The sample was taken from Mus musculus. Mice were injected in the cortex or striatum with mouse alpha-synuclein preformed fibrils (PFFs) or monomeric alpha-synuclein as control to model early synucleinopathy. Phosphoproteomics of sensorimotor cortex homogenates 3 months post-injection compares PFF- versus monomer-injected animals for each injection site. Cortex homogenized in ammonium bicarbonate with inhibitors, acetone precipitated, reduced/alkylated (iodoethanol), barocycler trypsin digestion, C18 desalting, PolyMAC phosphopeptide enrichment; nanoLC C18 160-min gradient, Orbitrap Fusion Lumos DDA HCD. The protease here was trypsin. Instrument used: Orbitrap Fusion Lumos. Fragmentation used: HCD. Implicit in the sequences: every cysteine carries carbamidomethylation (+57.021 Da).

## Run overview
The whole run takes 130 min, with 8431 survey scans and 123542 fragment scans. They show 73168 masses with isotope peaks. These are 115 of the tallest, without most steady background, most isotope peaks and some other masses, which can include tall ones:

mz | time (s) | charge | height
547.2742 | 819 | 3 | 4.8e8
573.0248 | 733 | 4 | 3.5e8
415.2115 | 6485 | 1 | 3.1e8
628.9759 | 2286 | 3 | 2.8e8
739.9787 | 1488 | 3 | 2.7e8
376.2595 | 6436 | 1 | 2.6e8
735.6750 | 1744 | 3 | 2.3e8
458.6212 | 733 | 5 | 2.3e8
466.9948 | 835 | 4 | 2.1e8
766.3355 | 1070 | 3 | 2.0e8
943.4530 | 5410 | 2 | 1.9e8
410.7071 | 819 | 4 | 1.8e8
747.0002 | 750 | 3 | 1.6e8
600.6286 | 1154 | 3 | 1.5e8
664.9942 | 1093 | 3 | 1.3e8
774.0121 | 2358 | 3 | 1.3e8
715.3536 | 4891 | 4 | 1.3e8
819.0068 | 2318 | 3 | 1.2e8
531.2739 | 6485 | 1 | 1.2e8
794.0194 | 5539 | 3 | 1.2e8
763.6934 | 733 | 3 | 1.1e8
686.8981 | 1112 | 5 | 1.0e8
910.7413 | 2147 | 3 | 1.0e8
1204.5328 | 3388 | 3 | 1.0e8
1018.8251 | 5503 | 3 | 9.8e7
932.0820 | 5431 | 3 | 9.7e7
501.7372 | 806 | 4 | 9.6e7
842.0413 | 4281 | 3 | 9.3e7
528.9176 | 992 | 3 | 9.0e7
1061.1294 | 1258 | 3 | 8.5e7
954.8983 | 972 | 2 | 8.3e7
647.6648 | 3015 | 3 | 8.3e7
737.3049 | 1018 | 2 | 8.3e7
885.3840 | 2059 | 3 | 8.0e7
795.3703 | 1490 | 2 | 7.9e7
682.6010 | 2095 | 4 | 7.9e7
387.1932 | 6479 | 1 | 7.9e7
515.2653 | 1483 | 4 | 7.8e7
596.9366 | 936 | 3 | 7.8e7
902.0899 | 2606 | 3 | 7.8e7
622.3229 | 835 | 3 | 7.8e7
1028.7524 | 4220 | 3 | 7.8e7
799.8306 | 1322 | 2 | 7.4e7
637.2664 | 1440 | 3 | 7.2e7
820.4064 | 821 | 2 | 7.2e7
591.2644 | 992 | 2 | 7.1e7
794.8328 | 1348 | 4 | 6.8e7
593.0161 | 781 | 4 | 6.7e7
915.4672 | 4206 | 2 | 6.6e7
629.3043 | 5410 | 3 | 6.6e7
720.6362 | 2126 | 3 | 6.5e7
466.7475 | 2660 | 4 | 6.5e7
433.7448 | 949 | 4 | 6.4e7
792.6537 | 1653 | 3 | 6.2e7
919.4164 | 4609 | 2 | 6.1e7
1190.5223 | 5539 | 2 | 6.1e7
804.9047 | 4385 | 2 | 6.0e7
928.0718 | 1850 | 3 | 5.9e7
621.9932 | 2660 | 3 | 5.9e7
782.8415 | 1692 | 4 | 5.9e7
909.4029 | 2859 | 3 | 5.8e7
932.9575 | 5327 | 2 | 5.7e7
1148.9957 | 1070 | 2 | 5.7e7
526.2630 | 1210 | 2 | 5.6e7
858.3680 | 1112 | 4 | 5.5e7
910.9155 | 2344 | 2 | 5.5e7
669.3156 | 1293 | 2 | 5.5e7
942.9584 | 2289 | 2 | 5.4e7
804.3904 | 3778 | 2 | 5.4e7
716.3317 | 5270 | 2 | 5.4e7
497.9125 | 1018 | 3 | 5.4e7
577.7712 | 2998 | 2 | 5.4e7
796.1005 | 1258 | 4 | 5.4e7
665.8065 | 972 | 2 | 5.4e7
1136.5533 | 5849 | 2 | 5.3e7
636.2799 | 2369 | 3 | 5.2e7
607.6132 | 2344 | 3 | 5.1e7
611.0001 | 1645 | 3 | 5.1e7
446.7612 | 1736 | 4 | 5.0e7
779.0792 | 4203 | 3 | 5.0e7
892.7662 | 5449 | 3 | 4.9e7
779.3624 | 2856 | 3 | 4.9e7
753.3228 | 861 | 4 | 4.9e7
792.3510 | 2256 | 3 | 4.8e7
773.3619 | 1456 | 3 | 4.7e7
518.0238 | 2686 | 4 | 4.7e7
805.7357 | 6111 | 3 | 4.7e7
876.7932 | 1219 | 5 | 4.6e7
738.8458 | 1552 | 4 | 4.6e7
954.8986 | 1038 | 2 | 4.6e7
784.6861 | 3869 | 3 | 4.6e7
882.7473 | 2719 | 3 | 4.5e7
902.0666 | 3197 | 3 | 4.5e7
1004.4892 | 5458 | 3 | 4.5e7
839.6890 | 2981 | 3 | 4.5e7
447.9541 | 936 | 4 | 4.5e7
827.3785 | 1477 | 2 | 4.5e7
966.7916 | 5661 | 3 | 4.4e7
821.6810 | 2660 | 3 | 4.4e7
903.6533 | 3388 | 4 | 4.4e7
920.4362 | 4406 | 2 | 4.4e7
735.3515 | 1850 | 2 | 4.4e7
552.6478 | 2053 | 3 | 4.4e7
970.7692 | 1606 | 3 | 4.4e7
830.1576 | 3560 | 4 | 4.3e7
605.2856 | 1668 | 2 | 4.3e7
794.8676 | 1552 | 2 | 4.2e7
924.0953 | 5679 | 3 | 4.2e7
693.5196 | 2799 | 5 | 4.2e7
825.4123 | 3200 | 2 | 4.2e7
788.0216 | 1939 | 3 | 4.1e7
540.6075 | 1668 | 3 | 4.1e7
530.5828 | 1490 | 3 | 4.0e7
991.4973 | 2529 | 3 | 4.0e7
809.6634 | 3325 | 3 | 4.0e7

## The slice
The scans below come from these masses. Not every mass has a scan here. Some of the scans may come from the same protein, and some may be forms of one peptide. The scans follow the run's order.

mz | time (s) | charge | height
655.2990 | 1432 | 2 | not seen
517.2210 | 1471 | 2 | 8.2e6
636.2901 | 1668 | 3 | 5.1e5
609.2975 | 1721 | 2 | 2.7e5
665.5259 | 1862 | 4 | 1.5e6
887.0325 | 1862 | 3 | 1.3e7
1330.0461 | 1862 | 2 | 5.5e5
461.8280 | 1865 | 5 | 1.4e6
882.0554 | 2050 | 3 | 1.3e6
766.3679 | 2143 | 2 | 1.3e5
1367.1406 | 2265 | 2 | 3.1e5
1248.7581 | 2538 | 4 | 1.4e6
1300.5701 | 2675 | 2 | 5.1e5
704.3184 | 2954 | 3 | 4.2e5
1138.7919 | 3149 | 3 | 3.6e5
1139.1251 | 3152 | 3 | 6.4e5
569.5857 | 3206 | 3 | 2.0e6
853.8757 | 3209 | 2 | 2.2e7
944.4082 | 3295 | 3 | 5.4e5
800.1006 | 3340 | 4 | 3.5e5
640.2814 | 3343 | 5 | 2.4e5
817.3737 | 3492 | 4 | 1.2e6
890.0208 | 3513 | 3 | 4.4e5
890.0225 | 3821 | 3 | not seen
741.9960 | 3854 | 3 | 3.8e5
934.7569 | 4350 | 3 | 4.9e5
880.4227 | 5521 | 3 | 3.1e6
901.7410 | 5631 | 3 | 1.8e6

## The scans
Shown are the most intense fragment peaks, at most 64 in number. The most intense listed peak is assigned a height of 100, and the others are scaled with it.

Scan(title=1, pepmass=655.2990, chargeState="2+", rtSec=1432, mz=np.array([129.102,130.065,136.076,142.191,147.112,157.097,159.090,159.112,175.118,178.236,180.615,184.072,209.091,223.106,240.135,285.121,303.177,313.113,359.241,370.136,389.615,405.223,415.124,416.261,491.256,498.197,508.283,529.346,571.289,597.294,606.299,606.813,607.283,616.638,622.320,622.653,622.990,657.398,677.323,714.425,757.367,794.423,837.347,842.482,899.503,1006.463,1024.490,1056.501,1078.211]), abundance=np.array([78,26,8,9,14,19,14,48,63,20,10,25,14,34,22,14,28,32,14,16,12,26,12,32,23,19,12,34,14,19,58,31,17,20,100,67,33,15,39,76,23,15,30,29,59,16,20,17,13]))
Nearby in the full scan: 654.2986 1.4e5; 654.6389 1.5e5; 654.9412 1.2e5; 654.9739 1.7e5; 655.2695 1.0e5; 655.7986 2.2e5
Leading candidate: GS[Phospho]GEGQGQILQR, 0.99
Annotated peaks: 175.118 -> y1, 184.072 -> b3-H3PO4, 303.177 -> y2, 313.113 -> b4-H3PO4, 370.136 -> b5-H3PO4, 416.261 -> y3, 498.197 -> b6-H3PO4, 529.346 -> y4, 657.398 -> y5, 714.425 -> y6, 842.482 -> y7, 899.503 -> y8

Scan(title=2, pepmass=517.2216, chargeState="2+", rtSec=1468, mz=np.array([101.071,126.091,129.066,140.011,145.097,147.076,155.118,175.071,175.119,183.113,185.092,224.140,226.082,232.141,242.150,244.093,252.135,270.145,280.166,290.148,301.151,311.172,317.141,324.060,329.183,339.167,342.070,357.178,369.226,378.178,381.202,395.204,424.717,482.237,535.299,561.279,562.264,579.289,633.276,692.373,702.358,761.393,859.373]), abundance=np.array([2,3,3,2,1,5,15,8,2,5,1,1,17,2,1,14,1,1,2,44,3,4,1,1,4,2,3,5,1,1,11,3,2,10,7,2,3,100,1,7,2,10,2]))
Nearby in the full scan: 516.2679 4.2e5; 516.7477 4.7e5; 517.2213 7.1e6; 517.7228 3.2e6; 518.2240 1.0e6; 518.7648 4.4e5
Leading candidate: SSS[Phospho]LPSYGR, 0.99
Annotated peaks: 147.076 -> a2, 175.071 -> b2, 175.119 -> y1, 185.092 -> int PS, 232.141 -> y2, 244.093 -> b3-H3PO4, 290.148 -> y5^2, 324.060 -> b3-H2O, 342.070 -> b3, 357.178 -> b4-H3PO4, 378.178 -> y3-NH3, 381.202 -> y7-H3PO4^2, 395.204 -> y3, 424.717 -> y8-H3PO4^2, 482.237 -> y4, 561.279 -> y5-H2O, 562.264 -> y5-NH3, 579.289 -> y5, 692.373 -> y6, 761.393 -> y7-H3PO4, 859.373 -> y7

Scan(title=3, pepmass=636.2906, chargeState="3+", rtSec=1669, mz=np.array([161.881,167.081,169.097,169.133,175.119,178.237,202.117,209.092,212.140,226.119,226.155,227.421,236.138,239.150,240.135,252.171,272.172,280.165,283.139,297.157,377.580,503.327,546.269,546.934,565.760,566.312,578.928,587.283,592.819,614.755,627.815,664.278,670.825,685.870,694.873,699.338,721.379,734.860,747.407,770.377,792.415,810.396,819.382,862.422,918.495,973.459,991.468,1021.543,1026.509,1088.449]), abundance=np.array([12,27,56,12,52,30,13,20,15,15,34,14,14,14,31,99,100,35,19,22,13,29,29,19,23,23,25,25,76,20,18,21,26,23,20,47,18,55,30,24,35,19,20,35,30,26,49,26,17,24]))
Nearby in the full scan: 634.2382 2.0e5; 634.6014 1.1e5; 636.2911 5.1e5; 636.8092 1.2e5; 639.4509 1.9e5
Leading candidate: TAPAAGPLPGRSS[Phospho]PAGS[Phospho]PR, 0.50; TAPAAGPLPGRS[Phospho]S[Phospho]PAGSPR, 0.30; TAPAAGPLPGRS[Phospho]SPAGS[Phospho]PR, 0.10
Annotated peaks for the first candidate: 175.119 -> y1, 226.119 -> int AGP, 240.135 -> int APA, 272.172 -> y2, 297.157 -> int PAAG, 565.760 -> y11-H3PO4^2, 566.312 -> y6-H3PO4, 578.928 -> y17^3, 614.755 -> y11^2, 664.278 -> y6, 670.825 -> b14^2, 685.870 -> b16-H3PO4^2, 699.338 -> y14-H3PO4^2, 734.860 -> b16^2, 770.377 -> y16-H3PO4^2

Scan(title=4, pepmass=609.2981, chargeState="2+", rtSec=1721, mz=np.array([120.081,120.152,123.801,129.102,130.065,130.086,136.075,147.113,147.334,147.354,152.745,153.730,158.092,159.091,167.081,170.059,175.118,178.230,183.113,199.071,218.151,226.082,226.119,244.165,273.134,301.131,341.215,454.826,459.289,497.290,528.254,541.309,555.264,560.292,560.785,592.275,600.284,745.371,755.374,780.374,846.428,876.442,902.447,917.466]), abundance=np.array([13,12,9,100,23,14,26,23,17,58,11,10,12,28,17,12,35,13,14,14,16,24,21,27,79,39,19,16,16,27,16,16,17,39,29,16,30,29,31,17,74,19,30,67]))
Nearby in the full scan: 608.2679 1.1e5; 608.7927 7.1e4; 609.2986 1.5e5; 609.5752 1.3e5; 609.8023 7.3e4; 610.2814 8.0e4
Leading candidate: NWASGQDLQAK, 0.80
Annotated peaks: 129.102 -> y1-H2O, 130.086 -> y1-NH3, 147.113 -> y1, 159.091 -> immonium W, 218.151 -> y2, 273.134 -> a2, 301.131 -> b2, 459.289 -> y4, 600.284 -> precursor-H2O^2, 846.428 -> y8, 917.466 -> y9

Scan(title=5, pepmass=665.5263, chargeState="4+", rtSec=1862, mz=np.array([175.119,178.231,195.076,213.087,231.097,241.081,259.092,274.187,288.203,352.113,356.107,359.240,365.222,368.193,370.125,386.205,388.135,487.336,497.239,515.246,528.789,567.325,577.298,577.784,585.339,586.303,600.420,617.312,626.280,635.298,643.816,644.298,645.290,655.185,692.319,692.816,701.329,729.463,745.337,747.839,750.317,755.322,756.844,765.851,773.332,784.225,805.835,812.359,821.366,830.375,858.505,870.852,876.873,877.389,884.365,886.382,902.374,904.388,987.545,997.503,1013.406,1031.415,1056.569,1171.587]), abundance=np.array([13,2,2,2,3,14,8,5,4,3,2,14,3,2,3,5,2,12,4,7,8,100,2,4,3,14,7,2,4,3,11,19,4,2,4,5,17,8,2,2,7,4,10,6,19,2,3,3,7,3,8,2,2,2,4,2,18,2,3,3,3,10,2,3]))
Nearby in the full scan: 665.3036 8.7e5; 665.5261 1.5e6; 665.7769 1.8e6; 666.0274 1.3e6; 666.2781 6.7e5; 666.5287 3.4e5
Leading candidate: KGAEEEEEEEDDDS[Phospho]EEEIKAIR, 0.99
Annotated peaks: 175.119 -> y1, 231.097 -> int EE-CO, 241.081 -> int EE-H2O, 259.092 -> int EE, 288.203 -> y2, 359.240 -> y3, 368.193 -> b4-H2O, 370.125 -> int EEE-H2O, 386.205 -> b4, 388.135 -> int EEE, 487.336 -> y4, 497.239 -> b5-H2O, 515.246 -> b5, 528.789 -> y9-H3PO4^2, 586.303 -> y10-H3PO4^2, 600.420 -> y5, 626.280 -> b6-H2O, 643.816 -> y11-H3PO4^2, 701.329 -> y12-H3PO4^2, 729.463 -> y6, 745.337 -> a7, 750.317 -> y12^2, 755.322 -> b7-H2O, 765.851 -> y13-H3PO4^2, 773.332 -> b7, 805.835 -> y13-H2O^2, 830.375 -> y14-H3PO4^2, 858.505 -> y7, 870.852 -> y14-NH3^2, 884.365 -> b8-H2O, 902.374 -> b8, 987.545 -> y8, 1013.406 -> b9-H2O, 1031.415 -> b9, 1056.569 -> y9-H3PO4, 1171.587 -> y10-H3PO4

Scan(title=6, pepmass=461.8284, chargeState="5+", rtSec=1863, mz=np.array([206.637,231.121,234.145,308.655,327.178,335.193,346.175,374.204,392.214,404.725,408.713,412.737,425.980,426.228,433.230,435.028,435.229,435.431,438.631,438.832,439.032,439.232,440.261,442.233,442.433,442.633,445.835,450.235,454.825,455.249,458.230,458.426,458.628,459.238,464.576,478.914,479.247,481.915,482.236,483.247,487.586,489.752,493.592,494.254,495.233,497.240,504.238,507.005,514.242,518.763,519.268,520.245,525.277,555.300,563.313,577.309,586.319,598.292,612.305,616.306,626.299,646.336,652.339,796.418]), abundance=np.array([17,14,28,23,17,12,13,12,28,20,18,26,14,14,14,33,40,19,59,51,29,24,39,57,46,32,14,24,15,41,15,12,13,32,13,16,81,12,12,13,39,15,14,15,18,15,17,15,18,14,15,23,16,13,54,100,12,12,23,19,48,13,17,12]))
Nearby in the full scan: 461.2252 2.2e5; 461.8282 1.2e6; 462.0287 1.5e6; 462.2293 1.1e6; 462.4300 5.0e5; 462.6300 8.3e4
Leading candidate: TRS[Phospho]LPDRTPFHTSLHSGTSK, 0.60; T[Phospho]RSLPDRTPFHTSLHSGTSK, 0.35
Annotated peaks for the first candidate: 231.121 -> y5-H2O^2, 234.145 -> y2, 308.655 -> y6^2, 327.178 -> b3-H3PO4, 335.193 -> y3, 346.175 -> int TPF, 374.204 -> y4-H2O, 392.214 -> y4, 404.725 -> b7-H3PO4^2, 408.713 -> y8^2, 439.232 -> int HTSL, 440.261 -> b4-H3PO4, 442.233 -> precursor-H3PO4^5, 442.433 -> precursor-H3PO4^5 iso1, 442.633 -> precursor-H3PO4^5 iso2, 450.235 -> y9-H2O^2, 455.249 -> b8-H3PO4^2, 458.230 -> precursor-H2O^5, 458.426 -> precursor-NH3^5, 458.628 -> precursor-NH3^5 iso1, 459.238 -> y9^2, 479.247 -> y5, 495.233 -> b8-H2O^2, 497.240 -> b12^3, 504.238 -> b8^2, 518.763 -> y10-H2O^2, 519.268 -> y14^3, 577.309 -> b10-H3PO4^2, 598.292 -> y6-H2O, 616.306 -> y6, 626.299 -> b10^2, 652.339 -> b6-H3PO4, 796.418 -> b14-H3PO4^2

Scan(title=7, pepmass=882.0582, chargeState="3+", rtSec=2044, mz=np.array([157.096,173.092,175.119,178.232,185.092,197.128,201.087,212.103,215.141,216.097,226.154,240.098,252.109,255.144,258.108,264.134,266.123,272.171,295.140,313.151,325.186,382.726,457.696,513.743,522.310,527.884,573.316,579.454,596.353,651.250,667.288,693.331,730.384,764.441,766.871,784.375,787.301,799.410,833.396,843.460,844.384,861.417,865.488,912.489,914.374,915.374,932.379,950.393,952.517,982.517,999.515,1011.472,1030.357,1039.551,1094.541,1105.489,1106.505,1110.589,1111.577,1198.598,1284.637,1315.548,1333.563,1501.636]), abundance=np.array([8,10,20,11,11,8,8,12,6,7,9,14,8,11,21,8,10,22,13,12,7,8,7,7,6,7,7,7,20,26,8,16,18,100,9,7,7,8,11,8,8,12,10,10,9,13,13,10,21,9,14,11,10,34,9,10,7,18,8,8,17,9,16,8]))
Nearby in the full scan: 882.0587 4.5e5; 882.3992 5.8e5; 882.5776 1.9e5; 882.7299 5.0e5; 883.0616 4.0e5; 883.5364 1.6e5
Leading candidate: NHDSS[Phospho]QPTTPSQSSASSTPAPNLPR, 0.50; NHDS[Phospho]SQPTTPSQSSASSTPAPNLPR, 0.35; NHDSSQPTT[Phospho]PSQSSASSTPAPNLPR, 0.10
Annotated peaks for the first candidate: 157.096 -> int PS-CO, 175.119 -> y1, 185.092 -> int PS, 212.103 -> int PN, 216.097 -> int SQ, 252.109 -> b2, 255.144 -> y2-NH3, 272.171 -> y2, 295.140 -> int PSQ-H2O, 313.151 -> int PSQ, 325.186 -> int PNL, 382.726 -> y7^2, 596.353 -> y5, 651.250 -> b6-H3PO4, 764.441 -> y7, 865.488 -> y8, 950.393 -> b9-H3PO4, 952.517 -> y9, 1030.357 -> b9-H2O, 1039.551 -> y10, 1110.589 -> y11

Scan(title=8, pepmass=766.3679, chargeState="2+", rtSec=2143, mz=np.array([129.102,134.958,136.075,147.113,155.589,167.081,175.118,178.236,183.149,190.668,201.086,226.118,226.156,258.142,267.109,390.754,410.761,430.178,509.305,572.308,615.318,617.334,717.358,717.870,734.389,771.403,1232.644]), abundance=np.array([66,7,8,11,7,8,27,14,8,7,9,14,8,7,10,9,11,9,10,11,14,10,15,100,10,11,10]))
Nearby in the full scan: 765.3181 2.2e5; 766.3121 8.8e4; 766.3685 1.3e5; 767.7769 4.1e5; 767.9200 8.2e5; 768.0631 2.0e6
Leading candidate: no peptide assigned

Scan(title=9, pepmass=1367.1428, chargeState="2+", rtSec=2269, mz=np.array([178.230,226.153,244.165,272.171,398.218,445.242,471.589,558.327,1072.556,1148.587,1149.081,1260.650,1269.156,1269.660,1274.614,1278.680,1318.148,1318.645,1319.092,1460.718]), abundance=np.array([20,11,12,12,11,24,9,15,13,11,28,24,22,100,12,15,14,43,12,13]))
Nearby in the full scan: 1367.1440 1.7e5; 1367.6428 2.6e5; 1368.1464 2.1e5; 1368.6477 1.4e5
Leading candidate: no reliable match

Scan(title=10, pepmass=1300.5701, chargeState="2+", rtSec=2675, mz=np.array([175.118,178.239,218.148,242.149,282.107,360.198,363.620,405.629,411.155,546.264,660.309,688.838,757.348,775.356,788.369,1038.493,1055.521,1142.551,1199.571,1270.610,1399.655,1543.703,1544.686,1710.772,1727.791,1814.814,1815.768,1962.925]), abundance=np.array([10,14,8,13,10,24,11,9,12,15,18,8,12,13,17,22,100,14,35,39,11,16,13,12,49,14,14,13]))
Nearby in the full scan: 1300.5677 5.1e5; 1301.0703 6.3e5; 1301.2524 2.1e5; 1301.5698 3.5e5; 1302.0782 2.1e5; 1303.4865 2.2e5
Leading candidate: LQS[Phospho]TEFSPSGSEAGSPGLQNGEGQR, 0.50; LQST[Phospho]EFSPSGSEAGSPGLQNGEGQR, 0.25; LQSTEFS[Phospho]PSGSEAGSPGLQNGEGQR, 0.20
Annotated peaks for the first candidate: 175.118 -> y1, 242.149 -> b2, 360.198 -> y3, 546.264 -> y5, 660.309 -> y6, 775.356 -> b7-H3PO4, 788.369 -> y7, 1038.493 -> y10-NH3, 1055.521 -> y10, 1142.551 -> y11, 1199.571 -> y12, 1270.610 -> y13, 1399.655 -> y14, 1543.703 -> y16, 1544.686 -> b16-H3PO4, 1710.772 -> y18-NH3, 1727.791 -> y18, 1814.814 -> y19

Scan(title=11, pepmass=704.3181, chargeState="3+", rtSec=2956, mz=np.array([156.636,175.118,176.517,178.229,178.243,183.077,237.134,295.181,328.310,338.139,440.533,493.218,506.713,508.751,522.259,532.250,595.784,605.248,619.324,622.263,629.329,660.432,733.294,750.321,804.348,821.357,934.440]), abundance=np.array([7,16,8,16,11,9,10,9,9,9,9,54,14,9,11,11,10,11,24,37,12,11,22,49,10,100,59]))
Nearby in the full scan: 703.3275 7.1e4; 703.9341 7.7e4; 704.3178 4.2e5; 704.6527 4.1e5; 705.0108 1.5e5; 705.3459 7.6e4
Leading candidate: RKTS[Phospho]DFNTFLAQEGCTR, 0.50; RKT[Phospho]SDFNTFLAQEGCTR, 0.25; RKTSDFNT[Phospho]FLAQEGCTR, 0.10
Annotated peaks for the first candidate: 175.118 -> y1, 493.218 -> y4, 506.713 -> b8-H2O^2, 532.250 -> y9-H2O^2, 622.263 -> y5, 733.294 -> y6-NH3, 750.321 -> y6, 821.357 -> y7, 934.440 -> y8

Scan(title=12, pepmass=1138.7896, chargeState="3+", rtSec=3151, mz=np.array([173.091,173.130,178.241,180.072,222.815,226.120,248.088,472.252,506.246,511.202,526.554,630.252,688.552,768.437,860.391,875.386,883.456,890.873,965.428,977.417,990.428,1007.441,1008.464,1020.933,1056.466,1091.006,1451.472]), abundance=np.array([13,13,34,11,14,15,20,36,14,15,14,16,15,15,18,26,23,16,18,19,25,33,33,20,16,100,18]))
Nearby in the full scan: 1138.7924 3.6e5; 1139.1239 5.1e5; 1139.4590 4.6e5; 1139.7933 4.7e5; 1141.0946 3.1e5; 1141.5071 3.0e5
Leading candidate: SLDRPAKDS[Phospho]EGSSDSDADELAT[Phospho]PYSNQGLDN, 0.05; SLDRPAKDSEGSSDS[Phospho]DADELAT[Phospho]PYSNQGLDN, 0.05; SLDRPAKDSEGSS[Phospho]DSDADELAT[Phospho]PYSNQGLDN, 0.05; SLDRPAKDSEGS[Phospho]SDSDADELAT[Phospho]PYSNQGLDN, 0.05
Annotated peaks for the first candidate: 173.130 -> a2, 248.088 -> y2, 472.252 -> b4, 768.437 -> b7, 883.456 -> b8, 1007.441 -> y9

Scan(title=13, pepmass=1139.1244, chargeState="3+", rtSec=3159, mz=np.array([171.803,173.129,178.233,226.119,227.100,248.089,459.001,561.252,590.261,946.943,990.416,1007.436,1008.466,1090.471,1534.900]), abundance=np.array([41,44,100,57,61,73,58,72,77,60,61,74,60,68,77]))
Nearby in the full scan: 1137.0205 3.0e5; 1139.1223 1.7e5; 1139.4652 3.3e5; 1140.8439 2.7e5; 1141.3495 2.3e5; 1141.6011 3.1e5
Leading candidate: SLDRPAKDSEGSSDS[Phospho]DADELAT[Phospho]PYSNQGLDN selected as M+1, 0.05; SLDRPAKDSEGSS[Phospho]DSDADELAT[Phospho]PYSNQGLDN selected as M+1, 0.05; SLDRPAKDSEGS[Phospho]SDSDADELAT[Phospho]PYSNQGLDN selected as M+1, 0.05; SLDRPAKDS[Phospho]EGSSDSDADELAT[Phospho]PYSNQGLDN selected as M+1, 0.05
Annotated peaks for the first candidate: 173.129 -> a2, 248.089 -> y2, 590.261 -> int PYSNQ, 990.416 -> y9-NH3, 1007.436 -> y9, 1090.471 -> y10-H3PO4

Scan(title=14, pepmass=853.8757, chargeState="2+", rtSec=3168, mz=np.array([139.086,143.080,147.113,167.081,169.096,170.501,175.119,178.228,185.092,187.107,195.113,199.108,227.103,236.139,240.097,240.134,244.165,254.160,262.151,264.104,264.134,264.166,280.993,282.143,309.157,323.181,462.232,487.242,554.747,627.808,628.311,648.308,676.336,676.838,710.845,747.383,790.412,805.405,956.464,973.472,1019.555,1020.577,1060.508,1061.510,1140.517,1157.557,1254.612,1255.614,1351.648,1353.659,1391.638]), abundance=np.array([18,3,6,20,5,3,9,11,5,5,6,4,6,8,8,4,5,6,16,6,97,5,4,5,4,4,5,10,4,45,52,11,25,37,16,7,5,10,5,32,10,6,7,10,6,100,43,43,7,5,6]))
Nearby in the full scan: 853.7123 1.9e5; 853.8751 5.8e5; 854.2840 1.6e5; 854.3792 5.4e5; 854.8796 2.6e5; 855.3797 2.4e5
Leading candidate: STS[Phospho]PPPSPEVWAESR, 0.90; S[Phospho]TSPPPSPEVWAESR, 0.05
Annotated peaks for the first candidate: 167.081 -> int PS-H2O, 175.119 -> y1, 185.092 -> int PS, 195.113 -> int PP, 199.108 -> int PE-CO, 227.103 -> int PE, 262.151 -> y2, 264.134 -> int PPS-H2O, 282.143 -> int PPS, 462.232 -> y4, 487.242 -> y8^2, 627.808 -> y11^2, 628.311 -> y11^2 iso1, 648.308 -> y5, 676.336 -> y12^2, 676.838 -> y12^2 iso1, 710.845 -> y13-H3PO4^2, 747.383 -> y6, 973.472 -> y8, 1060.508 -> y9, 1140.517 -> y10-NH3, 1157.557 -> y10, 1254.612 -> y11, 1255.614 -> y11 iso1, 1351.648 -> y12

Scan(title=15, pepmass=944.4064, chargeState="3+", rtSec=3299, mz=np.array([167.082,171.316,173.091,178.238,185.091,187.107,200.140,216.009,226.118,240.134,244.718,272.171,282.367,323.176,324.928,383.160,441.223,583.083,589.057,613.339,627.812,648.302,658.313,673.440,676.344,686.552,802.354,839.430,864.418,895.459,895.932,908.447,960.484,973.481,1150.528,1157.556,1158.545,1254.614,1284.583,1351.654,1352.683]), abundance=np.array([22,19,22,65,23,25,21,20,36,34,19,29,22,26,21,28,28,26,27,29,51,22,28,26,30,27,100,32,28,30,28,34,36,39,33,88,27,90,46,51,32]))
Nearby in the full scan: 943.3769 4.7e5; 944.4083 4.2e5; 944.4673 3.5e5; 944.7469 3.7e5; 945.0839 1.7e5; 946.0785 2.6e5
Leading candidate: S[Phospho]RECSLSPKSTS[Phospho]PPPSPEVWAESR, 0.30; SRECSLS[Phospho]PKSTS[Phospho]PPPSPEVWAESR, 0.30; SRECS[Phospho]LSPKSTS[Phospho]PPPSPEVWAESR, 0.05; S[Phospho]RECSLSPKS[Phospho]TSPPPSPEVWAESR, 0.05
Annotated peaks for the first candidate: 627.812 -> y11^2, 648.302 -> y5, 676.344 -> y12^2, 802.354 -> b7-H3PO4, 973.481 -> y8, 1157.556 -> y10, 1254.614 -> y11, 1351.654 -> y12

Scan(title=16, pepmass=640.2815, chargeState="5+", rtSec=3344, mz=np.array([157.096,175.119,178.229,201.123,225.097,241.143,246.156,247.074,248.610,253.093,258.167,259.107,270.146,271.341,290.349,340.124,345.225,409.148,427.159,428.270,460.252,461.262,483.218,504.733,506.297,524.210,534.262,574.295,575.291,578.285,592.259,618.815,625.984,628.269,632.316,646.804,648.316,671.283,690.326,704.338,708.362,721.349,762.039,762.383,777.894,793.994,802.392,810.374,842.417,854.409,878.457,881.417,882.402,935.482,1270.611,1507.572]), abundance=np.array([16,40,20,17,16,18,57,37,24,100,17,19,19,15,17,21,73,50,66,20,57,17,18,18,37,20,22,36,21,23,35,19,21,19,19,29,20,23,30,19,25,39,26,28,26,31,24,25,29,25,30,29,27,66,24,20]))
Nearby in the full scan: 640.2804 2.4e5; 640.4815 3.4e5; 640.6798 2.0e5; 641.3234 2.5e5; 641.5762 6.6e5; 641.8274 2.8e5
Leading candidate: DHSSPFYS[Phospho]PSHNGLLADHHESLDNDVAR, 0.80; DHSSPFYSPS[Phospho]HNGLLADHHESLDNDVAR, 0.10
Annotated peaks for the first candidate: 175.119 -> y1, 225.097 -> a2, 246.156 -> y2, 253.093 -> b2, 340.124 -> b3, 345.225 -> y3, 409.148 -> b4-H2O, 427.159 -> b4, 460.252 -> y4, 524.210 -> b5, 574.295 -> y5, 646.804 -> y11^2, 671.283 -> b6

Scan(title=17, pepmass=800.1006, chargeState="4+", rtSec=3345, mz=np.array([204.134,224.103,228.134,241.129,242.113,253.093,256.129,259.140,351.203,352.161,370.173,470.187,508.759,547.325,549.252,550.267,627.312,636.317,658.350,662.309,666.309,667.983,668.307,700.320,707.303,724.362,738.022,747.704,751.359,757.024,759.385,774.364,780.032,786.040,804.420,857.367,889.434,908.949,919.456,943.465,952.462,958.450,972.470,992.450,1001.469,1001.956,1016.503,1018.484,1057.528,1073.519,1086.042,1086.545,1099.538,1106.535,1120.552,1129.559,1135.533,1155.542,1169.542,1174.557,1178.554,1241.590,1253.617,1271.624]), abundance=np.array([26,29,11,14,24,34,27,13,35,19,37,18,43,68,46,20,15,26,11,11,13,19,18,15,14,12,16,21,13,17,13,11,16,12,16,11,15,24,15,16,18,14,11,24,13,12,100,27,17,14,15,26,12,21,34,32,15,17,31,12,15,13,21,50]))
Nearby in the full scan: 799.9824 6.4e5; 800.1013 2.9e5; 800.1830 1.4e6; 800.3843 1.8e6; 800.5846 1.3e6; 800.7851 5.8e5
Leading candidate: DHSSPFY[Phospho]SPSHNGLLADHHESLDNDVAR, 0.35; DHSS[Phospho]PFYSPSHNGLLADHHESLDNDVAR, 0.10; DHSSPFYS[Phospho]PSHNGLLADHHESLDNDVAR, 0.10
Annotated peaks for the first candidate: 253.093 -> b2, 889.434 -> y8, 1001.469 -> y9-NH3, 1018.484 -> y9, 1155.542 -> y10

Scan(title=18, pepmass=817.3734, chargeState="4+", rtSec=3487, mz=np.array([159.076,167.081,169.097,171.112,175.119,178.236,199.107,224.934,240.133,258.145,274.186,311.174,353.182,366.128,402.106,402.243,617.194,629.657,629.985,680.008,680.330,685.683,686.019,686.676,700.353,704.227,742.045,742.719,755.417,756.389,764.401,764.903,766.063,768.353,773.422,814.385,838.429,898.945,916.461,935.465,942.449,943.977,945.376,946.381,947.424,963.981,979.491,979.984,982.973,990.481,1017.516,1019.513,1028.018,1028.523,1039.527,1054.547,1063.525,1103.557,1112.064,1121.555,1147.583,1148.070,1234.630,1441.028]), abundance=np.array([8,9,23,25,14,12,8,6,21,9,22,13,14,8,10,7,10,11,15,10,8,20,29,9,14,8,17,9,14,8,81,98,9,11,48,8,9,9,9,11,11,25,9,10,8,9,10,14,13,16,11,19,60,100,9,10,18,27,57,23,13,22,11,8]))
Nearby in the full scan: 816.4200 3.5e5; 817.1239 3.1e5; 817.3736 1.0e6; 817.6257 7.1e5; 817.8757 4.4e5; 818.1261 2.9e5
Leading candidate: unidentified

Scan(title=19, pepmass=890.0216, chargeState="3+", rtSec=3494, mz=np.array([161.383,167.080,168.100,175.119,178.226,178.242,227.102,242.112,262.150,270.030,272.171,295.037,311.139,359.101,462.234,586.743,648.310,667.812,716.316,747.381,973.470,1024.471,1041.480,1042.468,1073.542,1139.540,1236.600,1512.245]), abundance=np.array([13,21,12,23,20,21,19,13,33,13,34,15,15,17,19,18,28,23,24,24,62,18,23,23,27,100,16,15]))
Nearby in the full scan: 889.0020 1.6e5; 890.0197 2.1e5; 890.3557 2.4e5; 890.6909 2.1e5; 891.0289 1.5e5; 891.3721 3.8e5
Leading candidate: ECSLS[Phospho]PKSTS[Phospho]PPPS[Phospho]PEVWAESR, 0.35; ECS[Phospho]LS[Phospho]PKSTSPPPS[Phospho]PEVWAESR, 0.10; ECSLS[Phospho]PKS[Phospho]TSPPPS[Phospho]PEVWAESR, 0.10; ECS[Phospho]LSPKSTS[Phospho]PPPS[Phospho]PEVWAESR, 0.10
Annotated peaks for the first candidate: 175.119 -> y1, 227.102 -> int PE, 262.150 -> y2, 359.101 -> b3-H2O, 462.234 -> y4, 648.310 -> y5, 716.316 -> y12^2, 747.381 -> y6, 973.470 -> y8, 1139.540 -> y10-H3PO4, 1236.600 -> y11-H3PO4

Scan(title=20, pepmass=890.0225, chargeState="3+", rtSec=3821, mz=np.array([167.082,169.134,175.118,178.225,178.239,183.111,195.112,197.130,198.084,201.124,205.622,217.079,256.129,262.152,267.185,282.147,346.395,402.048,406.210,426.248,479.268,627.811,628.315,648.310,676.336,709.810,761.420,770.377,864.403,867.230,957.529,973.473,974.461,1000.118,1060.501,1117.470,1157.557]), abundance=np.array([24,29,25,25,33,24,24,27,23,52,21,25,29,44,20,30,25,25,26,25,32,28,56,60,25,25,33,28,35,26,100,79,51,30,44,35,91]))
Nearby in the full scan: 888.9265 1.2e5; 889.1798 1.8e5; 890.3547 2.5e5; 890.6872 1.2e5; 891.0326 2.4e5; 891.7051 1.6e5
Leading candidate: ECS[Phospho]LS[Phospho]PKSTS[Phospho]PPPSPEVWAESR, 0.35; ECSLS[Phospho]PKS[Phospho]TS[Phospho]PPPSPEVWAESR, 0.15; ECS[Phospho]LS[Phospho]PKS[Phospho]TSPPPSPEVWAESR, 0.10; ECSLS[Phospho]PKST[Phospho]S[Phospho]PPPSPEVWAESR, 0.10
Annotated peaks for the first candidate: 175.118 -> y1, 262.152 -> y2, 282.147 -> int PPS, 627.811 -> y11^2, 648.310 -> y5, 676.336 -> y12^2, 973.473 -> y8, 1060.501 -> y9, 1157.557 -> y10

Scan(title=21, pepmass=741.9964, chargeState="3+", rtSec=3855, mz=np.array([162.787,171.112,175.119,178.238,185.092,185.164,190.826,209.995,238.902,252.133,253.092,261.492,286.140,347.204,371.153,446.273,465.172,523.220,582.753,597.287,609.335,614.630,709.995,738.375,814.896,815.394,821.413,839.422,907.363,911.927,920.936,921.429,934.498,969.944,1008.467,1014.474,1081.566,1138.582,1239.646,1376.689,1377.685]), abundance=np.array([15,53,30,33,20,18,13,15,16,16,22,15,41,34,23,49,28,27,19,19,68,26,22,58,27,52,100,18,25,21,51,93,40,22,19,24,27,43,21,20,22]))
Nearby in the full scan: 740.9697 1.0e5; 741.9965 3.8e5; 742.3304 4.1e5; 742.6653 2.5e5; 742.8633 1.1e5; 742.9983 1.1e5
Leading candidate: VADPDHDHTGFLT[Phospho]EYVATR, 0.99
Annotated peaks: 171.112 -> b2, 175.119 -> y1, 253.092 -> int DH, 286.140 -> b3, 347.204 -> y3, 446.273 -> y4, 465.172 -> int DPDH, 523.220 -> b10^2, 609.335 -> y5, 738.375 -> y6, 814.896 -> y14-H3PO4^2, 815.394 -> y14-H3PO4^2 iso1, 821.413 -> y7-H3PO4, 920.936 -> y16-H3PO4^2, 921.429 -> y16-H3PO4^2 iso1, 934.498 -> y8-H3PO4, 1014.474 -> y8-H2O, 1081.566 -> y9-H3PO4, 1138.582 -> y10-H3PO4, 1239.646 -> y11-H3PO4, 1376.689 -> y12-H3PO4, 1377.685 -> y12-H3PO4 iso1

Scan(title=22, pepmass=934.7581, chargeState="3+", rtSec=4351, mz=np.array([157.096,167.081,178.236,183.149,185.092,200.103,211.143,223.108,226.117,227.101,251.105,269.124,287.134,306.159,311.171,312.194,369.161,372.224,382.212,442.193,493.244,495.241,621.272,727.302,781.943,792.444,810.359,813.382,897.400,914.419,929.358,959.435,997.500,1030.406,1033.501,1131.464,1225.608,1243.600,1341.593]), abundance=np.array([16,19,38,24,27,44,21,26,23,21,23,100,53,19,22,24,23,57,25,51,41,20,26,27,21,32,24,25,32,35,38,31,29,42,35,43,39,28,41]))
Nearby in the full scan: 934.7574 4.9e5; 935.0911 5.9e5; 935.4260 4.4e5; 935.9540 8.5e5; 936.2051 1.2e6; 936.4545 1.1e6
Leading candidate: AQSLPSEQPMGTFSPLTTSDTSS[Phospho]PQK, 0.75; AQSLPSEQPMGTFSPLTTSDTS[Phospho]SPQK, 0.10; AQSLPSEQPMGTFSPLTTSDT[Phospho]SSPQK, 0.10
Annotated peaks for the first candidate: 200.103 -> b2, 269.124 -> b3-H2O, 287.134 -> b3, 312.194 -> int PLT, 372.224 -> y3, 382.212 -> b4-H2O, 442.193 -> int PSEQ, 621.272 -> int PMGTFS, 727.302 -> y6, 929.358 -> y8, 1030.406 -> y9, 1131.464 -> y10, 1341.593 -> y12

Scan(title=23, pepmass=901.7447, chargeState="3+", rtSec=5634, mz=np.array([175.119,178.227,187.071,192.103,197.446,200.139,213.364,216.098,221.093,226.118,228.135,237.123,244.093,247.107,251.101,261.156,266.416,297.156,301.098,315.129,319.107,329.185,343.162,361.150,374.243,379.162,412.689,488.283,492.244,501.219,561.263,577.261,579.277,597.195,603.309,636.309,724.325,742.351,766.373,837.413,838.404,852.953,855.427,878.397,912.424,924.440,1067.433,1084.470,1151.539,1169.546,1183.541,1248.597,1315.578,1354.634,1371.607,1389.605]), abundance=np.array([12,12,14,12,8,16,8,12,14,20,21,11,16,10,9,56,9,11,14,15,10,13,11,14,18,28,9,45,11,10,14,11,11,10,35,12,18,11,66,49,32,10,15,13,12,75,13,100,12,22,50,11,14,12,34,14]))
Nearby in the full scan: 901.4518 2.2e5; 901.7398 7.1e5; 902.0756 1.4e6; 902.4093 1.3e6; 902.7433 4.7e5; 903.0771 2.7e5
Leading candidate: YTNLSYIGEGAYGMVCSAYDNLNK, 0.99
Annotated peaks: 187.071 -> int GE, 200.139 -> int NL-CO, 216.098 -> int TN, 221.093 -> int YG, 228.135 -> int NL, 237.123 -> a2, 244.093 -> int GEG, 247.107 -> b2-H2O, 251.101 -> int SY, 261.156 -> y2, 301.098 -> int CSA-H2O, 315.129 -> int GEGA, 319.107 -> int CSA, 343.162 -> int DNL, 361.150 -> b3-H2O, 374.243 -> y3, 379.162 -> b3, 488.283 -> y4, 492.244 -> b4, 561.263 -> b5-H2O, 579.277 -> b5, 603.309 -> y5, 724.325 -> b6-H2O, 742.351 -> b6, 766.373 -> y6, 837.413 -> y7, 838.404 -> b7-NH3, 855.427 -> b7, 924.440 -> y8, 1067.433 -> y9-NH3, 1084.470 -> y9, 1151.539 -> b11-H2O, 1169.546 -> b11, 1183.541 -> y10, 1315.578 -> b12-NH3, 1371.607 -> y12

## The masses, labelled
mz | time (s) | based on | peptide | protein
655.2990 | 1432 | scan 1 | GS[Phospho]GEGQGQILQR | Sbf1
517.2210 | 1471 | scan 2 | SSS[Phospho]LPSYGR | Dmtn
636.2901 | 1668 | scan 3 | TAPAAGPLPGRSS[Phospho]PAGS[Phospho]PR (site uncertain) | Pak6
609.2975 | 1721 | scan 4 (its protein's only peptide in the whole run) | NWASGQDLQAK (uncertain) | Ndufa7, if the peptide is right (rests on one peptide)
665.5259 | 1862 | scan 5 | KGAEEEEEEEDDDS[Phospho]EEEIKAIR | Dmtn
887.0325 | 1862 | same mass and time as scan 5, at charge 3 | KGAEEEEEEEDDDS[Phospho]EEEIKAIR | Dmtn
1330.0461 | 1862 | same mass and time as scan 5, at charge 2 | KGAEEEEEEEDDDS[Phospho]EEEIKAIR | Dmtn
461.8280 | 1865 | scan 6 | TRS[Phospho]LPDRTPFHTSLHSGTSK (site uncertain) | Dmtn
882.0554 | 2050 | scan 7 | NHDSS[Phospho]QPTTPSQSSASSTPAPNLPR (site uncertain) | Mvb12b
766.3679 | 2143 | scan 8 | unknown | -
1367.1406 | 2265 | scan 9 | unknown | -
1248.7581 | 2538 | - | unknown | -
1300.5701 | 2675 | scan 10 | LQS[Phospho]TEFSPSGSEAGSPGLQNGEGQR (site uncertain) | Dmtn
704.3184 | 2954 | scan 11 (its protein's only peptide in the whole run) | RKTS[Phospho]DFNTFLAQEGCTR (site uncertain) | Chordc1 (rests on one peptide)
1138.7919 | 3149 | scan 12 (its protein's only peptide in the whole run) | SLDRPAKDS[Phospho]EGSSDSDADELAT[Phospho]PYSNQGLDN (only a guess) | Evi5l, if the peptide is right (rests on one peptide)
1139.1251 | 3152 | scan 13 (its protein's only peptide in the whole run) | SLDRPAKDSEGSSDS[Phospho]DADELAT[Phospho]PYSNQGLDN selected as M+1 (only a guess) | Evi5l, if the peptide is right (rests on one peptide)
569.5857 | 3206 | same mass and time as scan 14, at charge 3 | STS[Phospho]PPPSPEVWAESR (site uncertain) | Dmtn
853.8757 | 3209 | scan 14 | STS[Phospho]PPPSPEVWAESR (site uncertain) | Dmtn
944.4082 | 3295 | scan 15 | S[Phospho]RECSLSPKSTS[Phospho]PPPSPEVWAESR (only a guess) | Dmtn, if the peptide is right
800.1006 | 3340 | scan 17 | DHSSPFY[Phospho]SPSHNGLLADHHESLDNDVAR (only a guess) | Pakap, if the peptide is right
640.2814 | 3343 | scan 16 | DHSSPFYS[Phospho]PSHNGLLADHHESLDNDVAR (site uncertain) | Pakap
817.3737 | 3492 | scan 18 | unknown | -
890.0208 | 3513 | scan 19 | ECSLS[Phospho]PKSTS[Phospho]PPPS[Phospho]PEVWAESR (only a guess) | Dmtn, if the peptide is right
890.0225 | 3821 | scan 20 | ECS[Phospho]LS[Phospho]PKSTS[Phospho]PPPSPEVWAESR (only a guess) | Dmtn, if the peptide is right
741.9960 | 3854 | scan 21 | VADPDHDHTGFLT[Phospho]EYVATR | Mapk1
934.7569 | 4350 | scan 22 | AQSLPSEQPMGTFSPLTTSDTSS[Phospho]PQK (site uncertain) | Pak6
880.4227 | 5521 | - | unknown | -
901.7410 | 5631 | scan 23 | YTNLSYIGEGAYGMVCSAYDNLNK | Mapk1

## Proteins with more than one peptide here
- Scans 2, 5, 6, 10 and 14: 5 peptides of Dematin (Dmtn, Q9WV69). These scans cover residues 90-104, 213-234, 267-295 and 301-325 of its 405 residues. Scans 15, 19 and 20 may belong here too.
- Scans 3 and 22: 2 peptides of Serine/threonine-protein kinase PAK 6 (Pak6, Q3ULB5). These scans cover residues 307-332 and 336-354 of its 682 residues.
- Scans 21 and 23: 2 peptides of Mitogen-activated protein kinase 1 (Mapk1, P63085). These scans cover residues 23-46 and 171-189 of its 358 residues.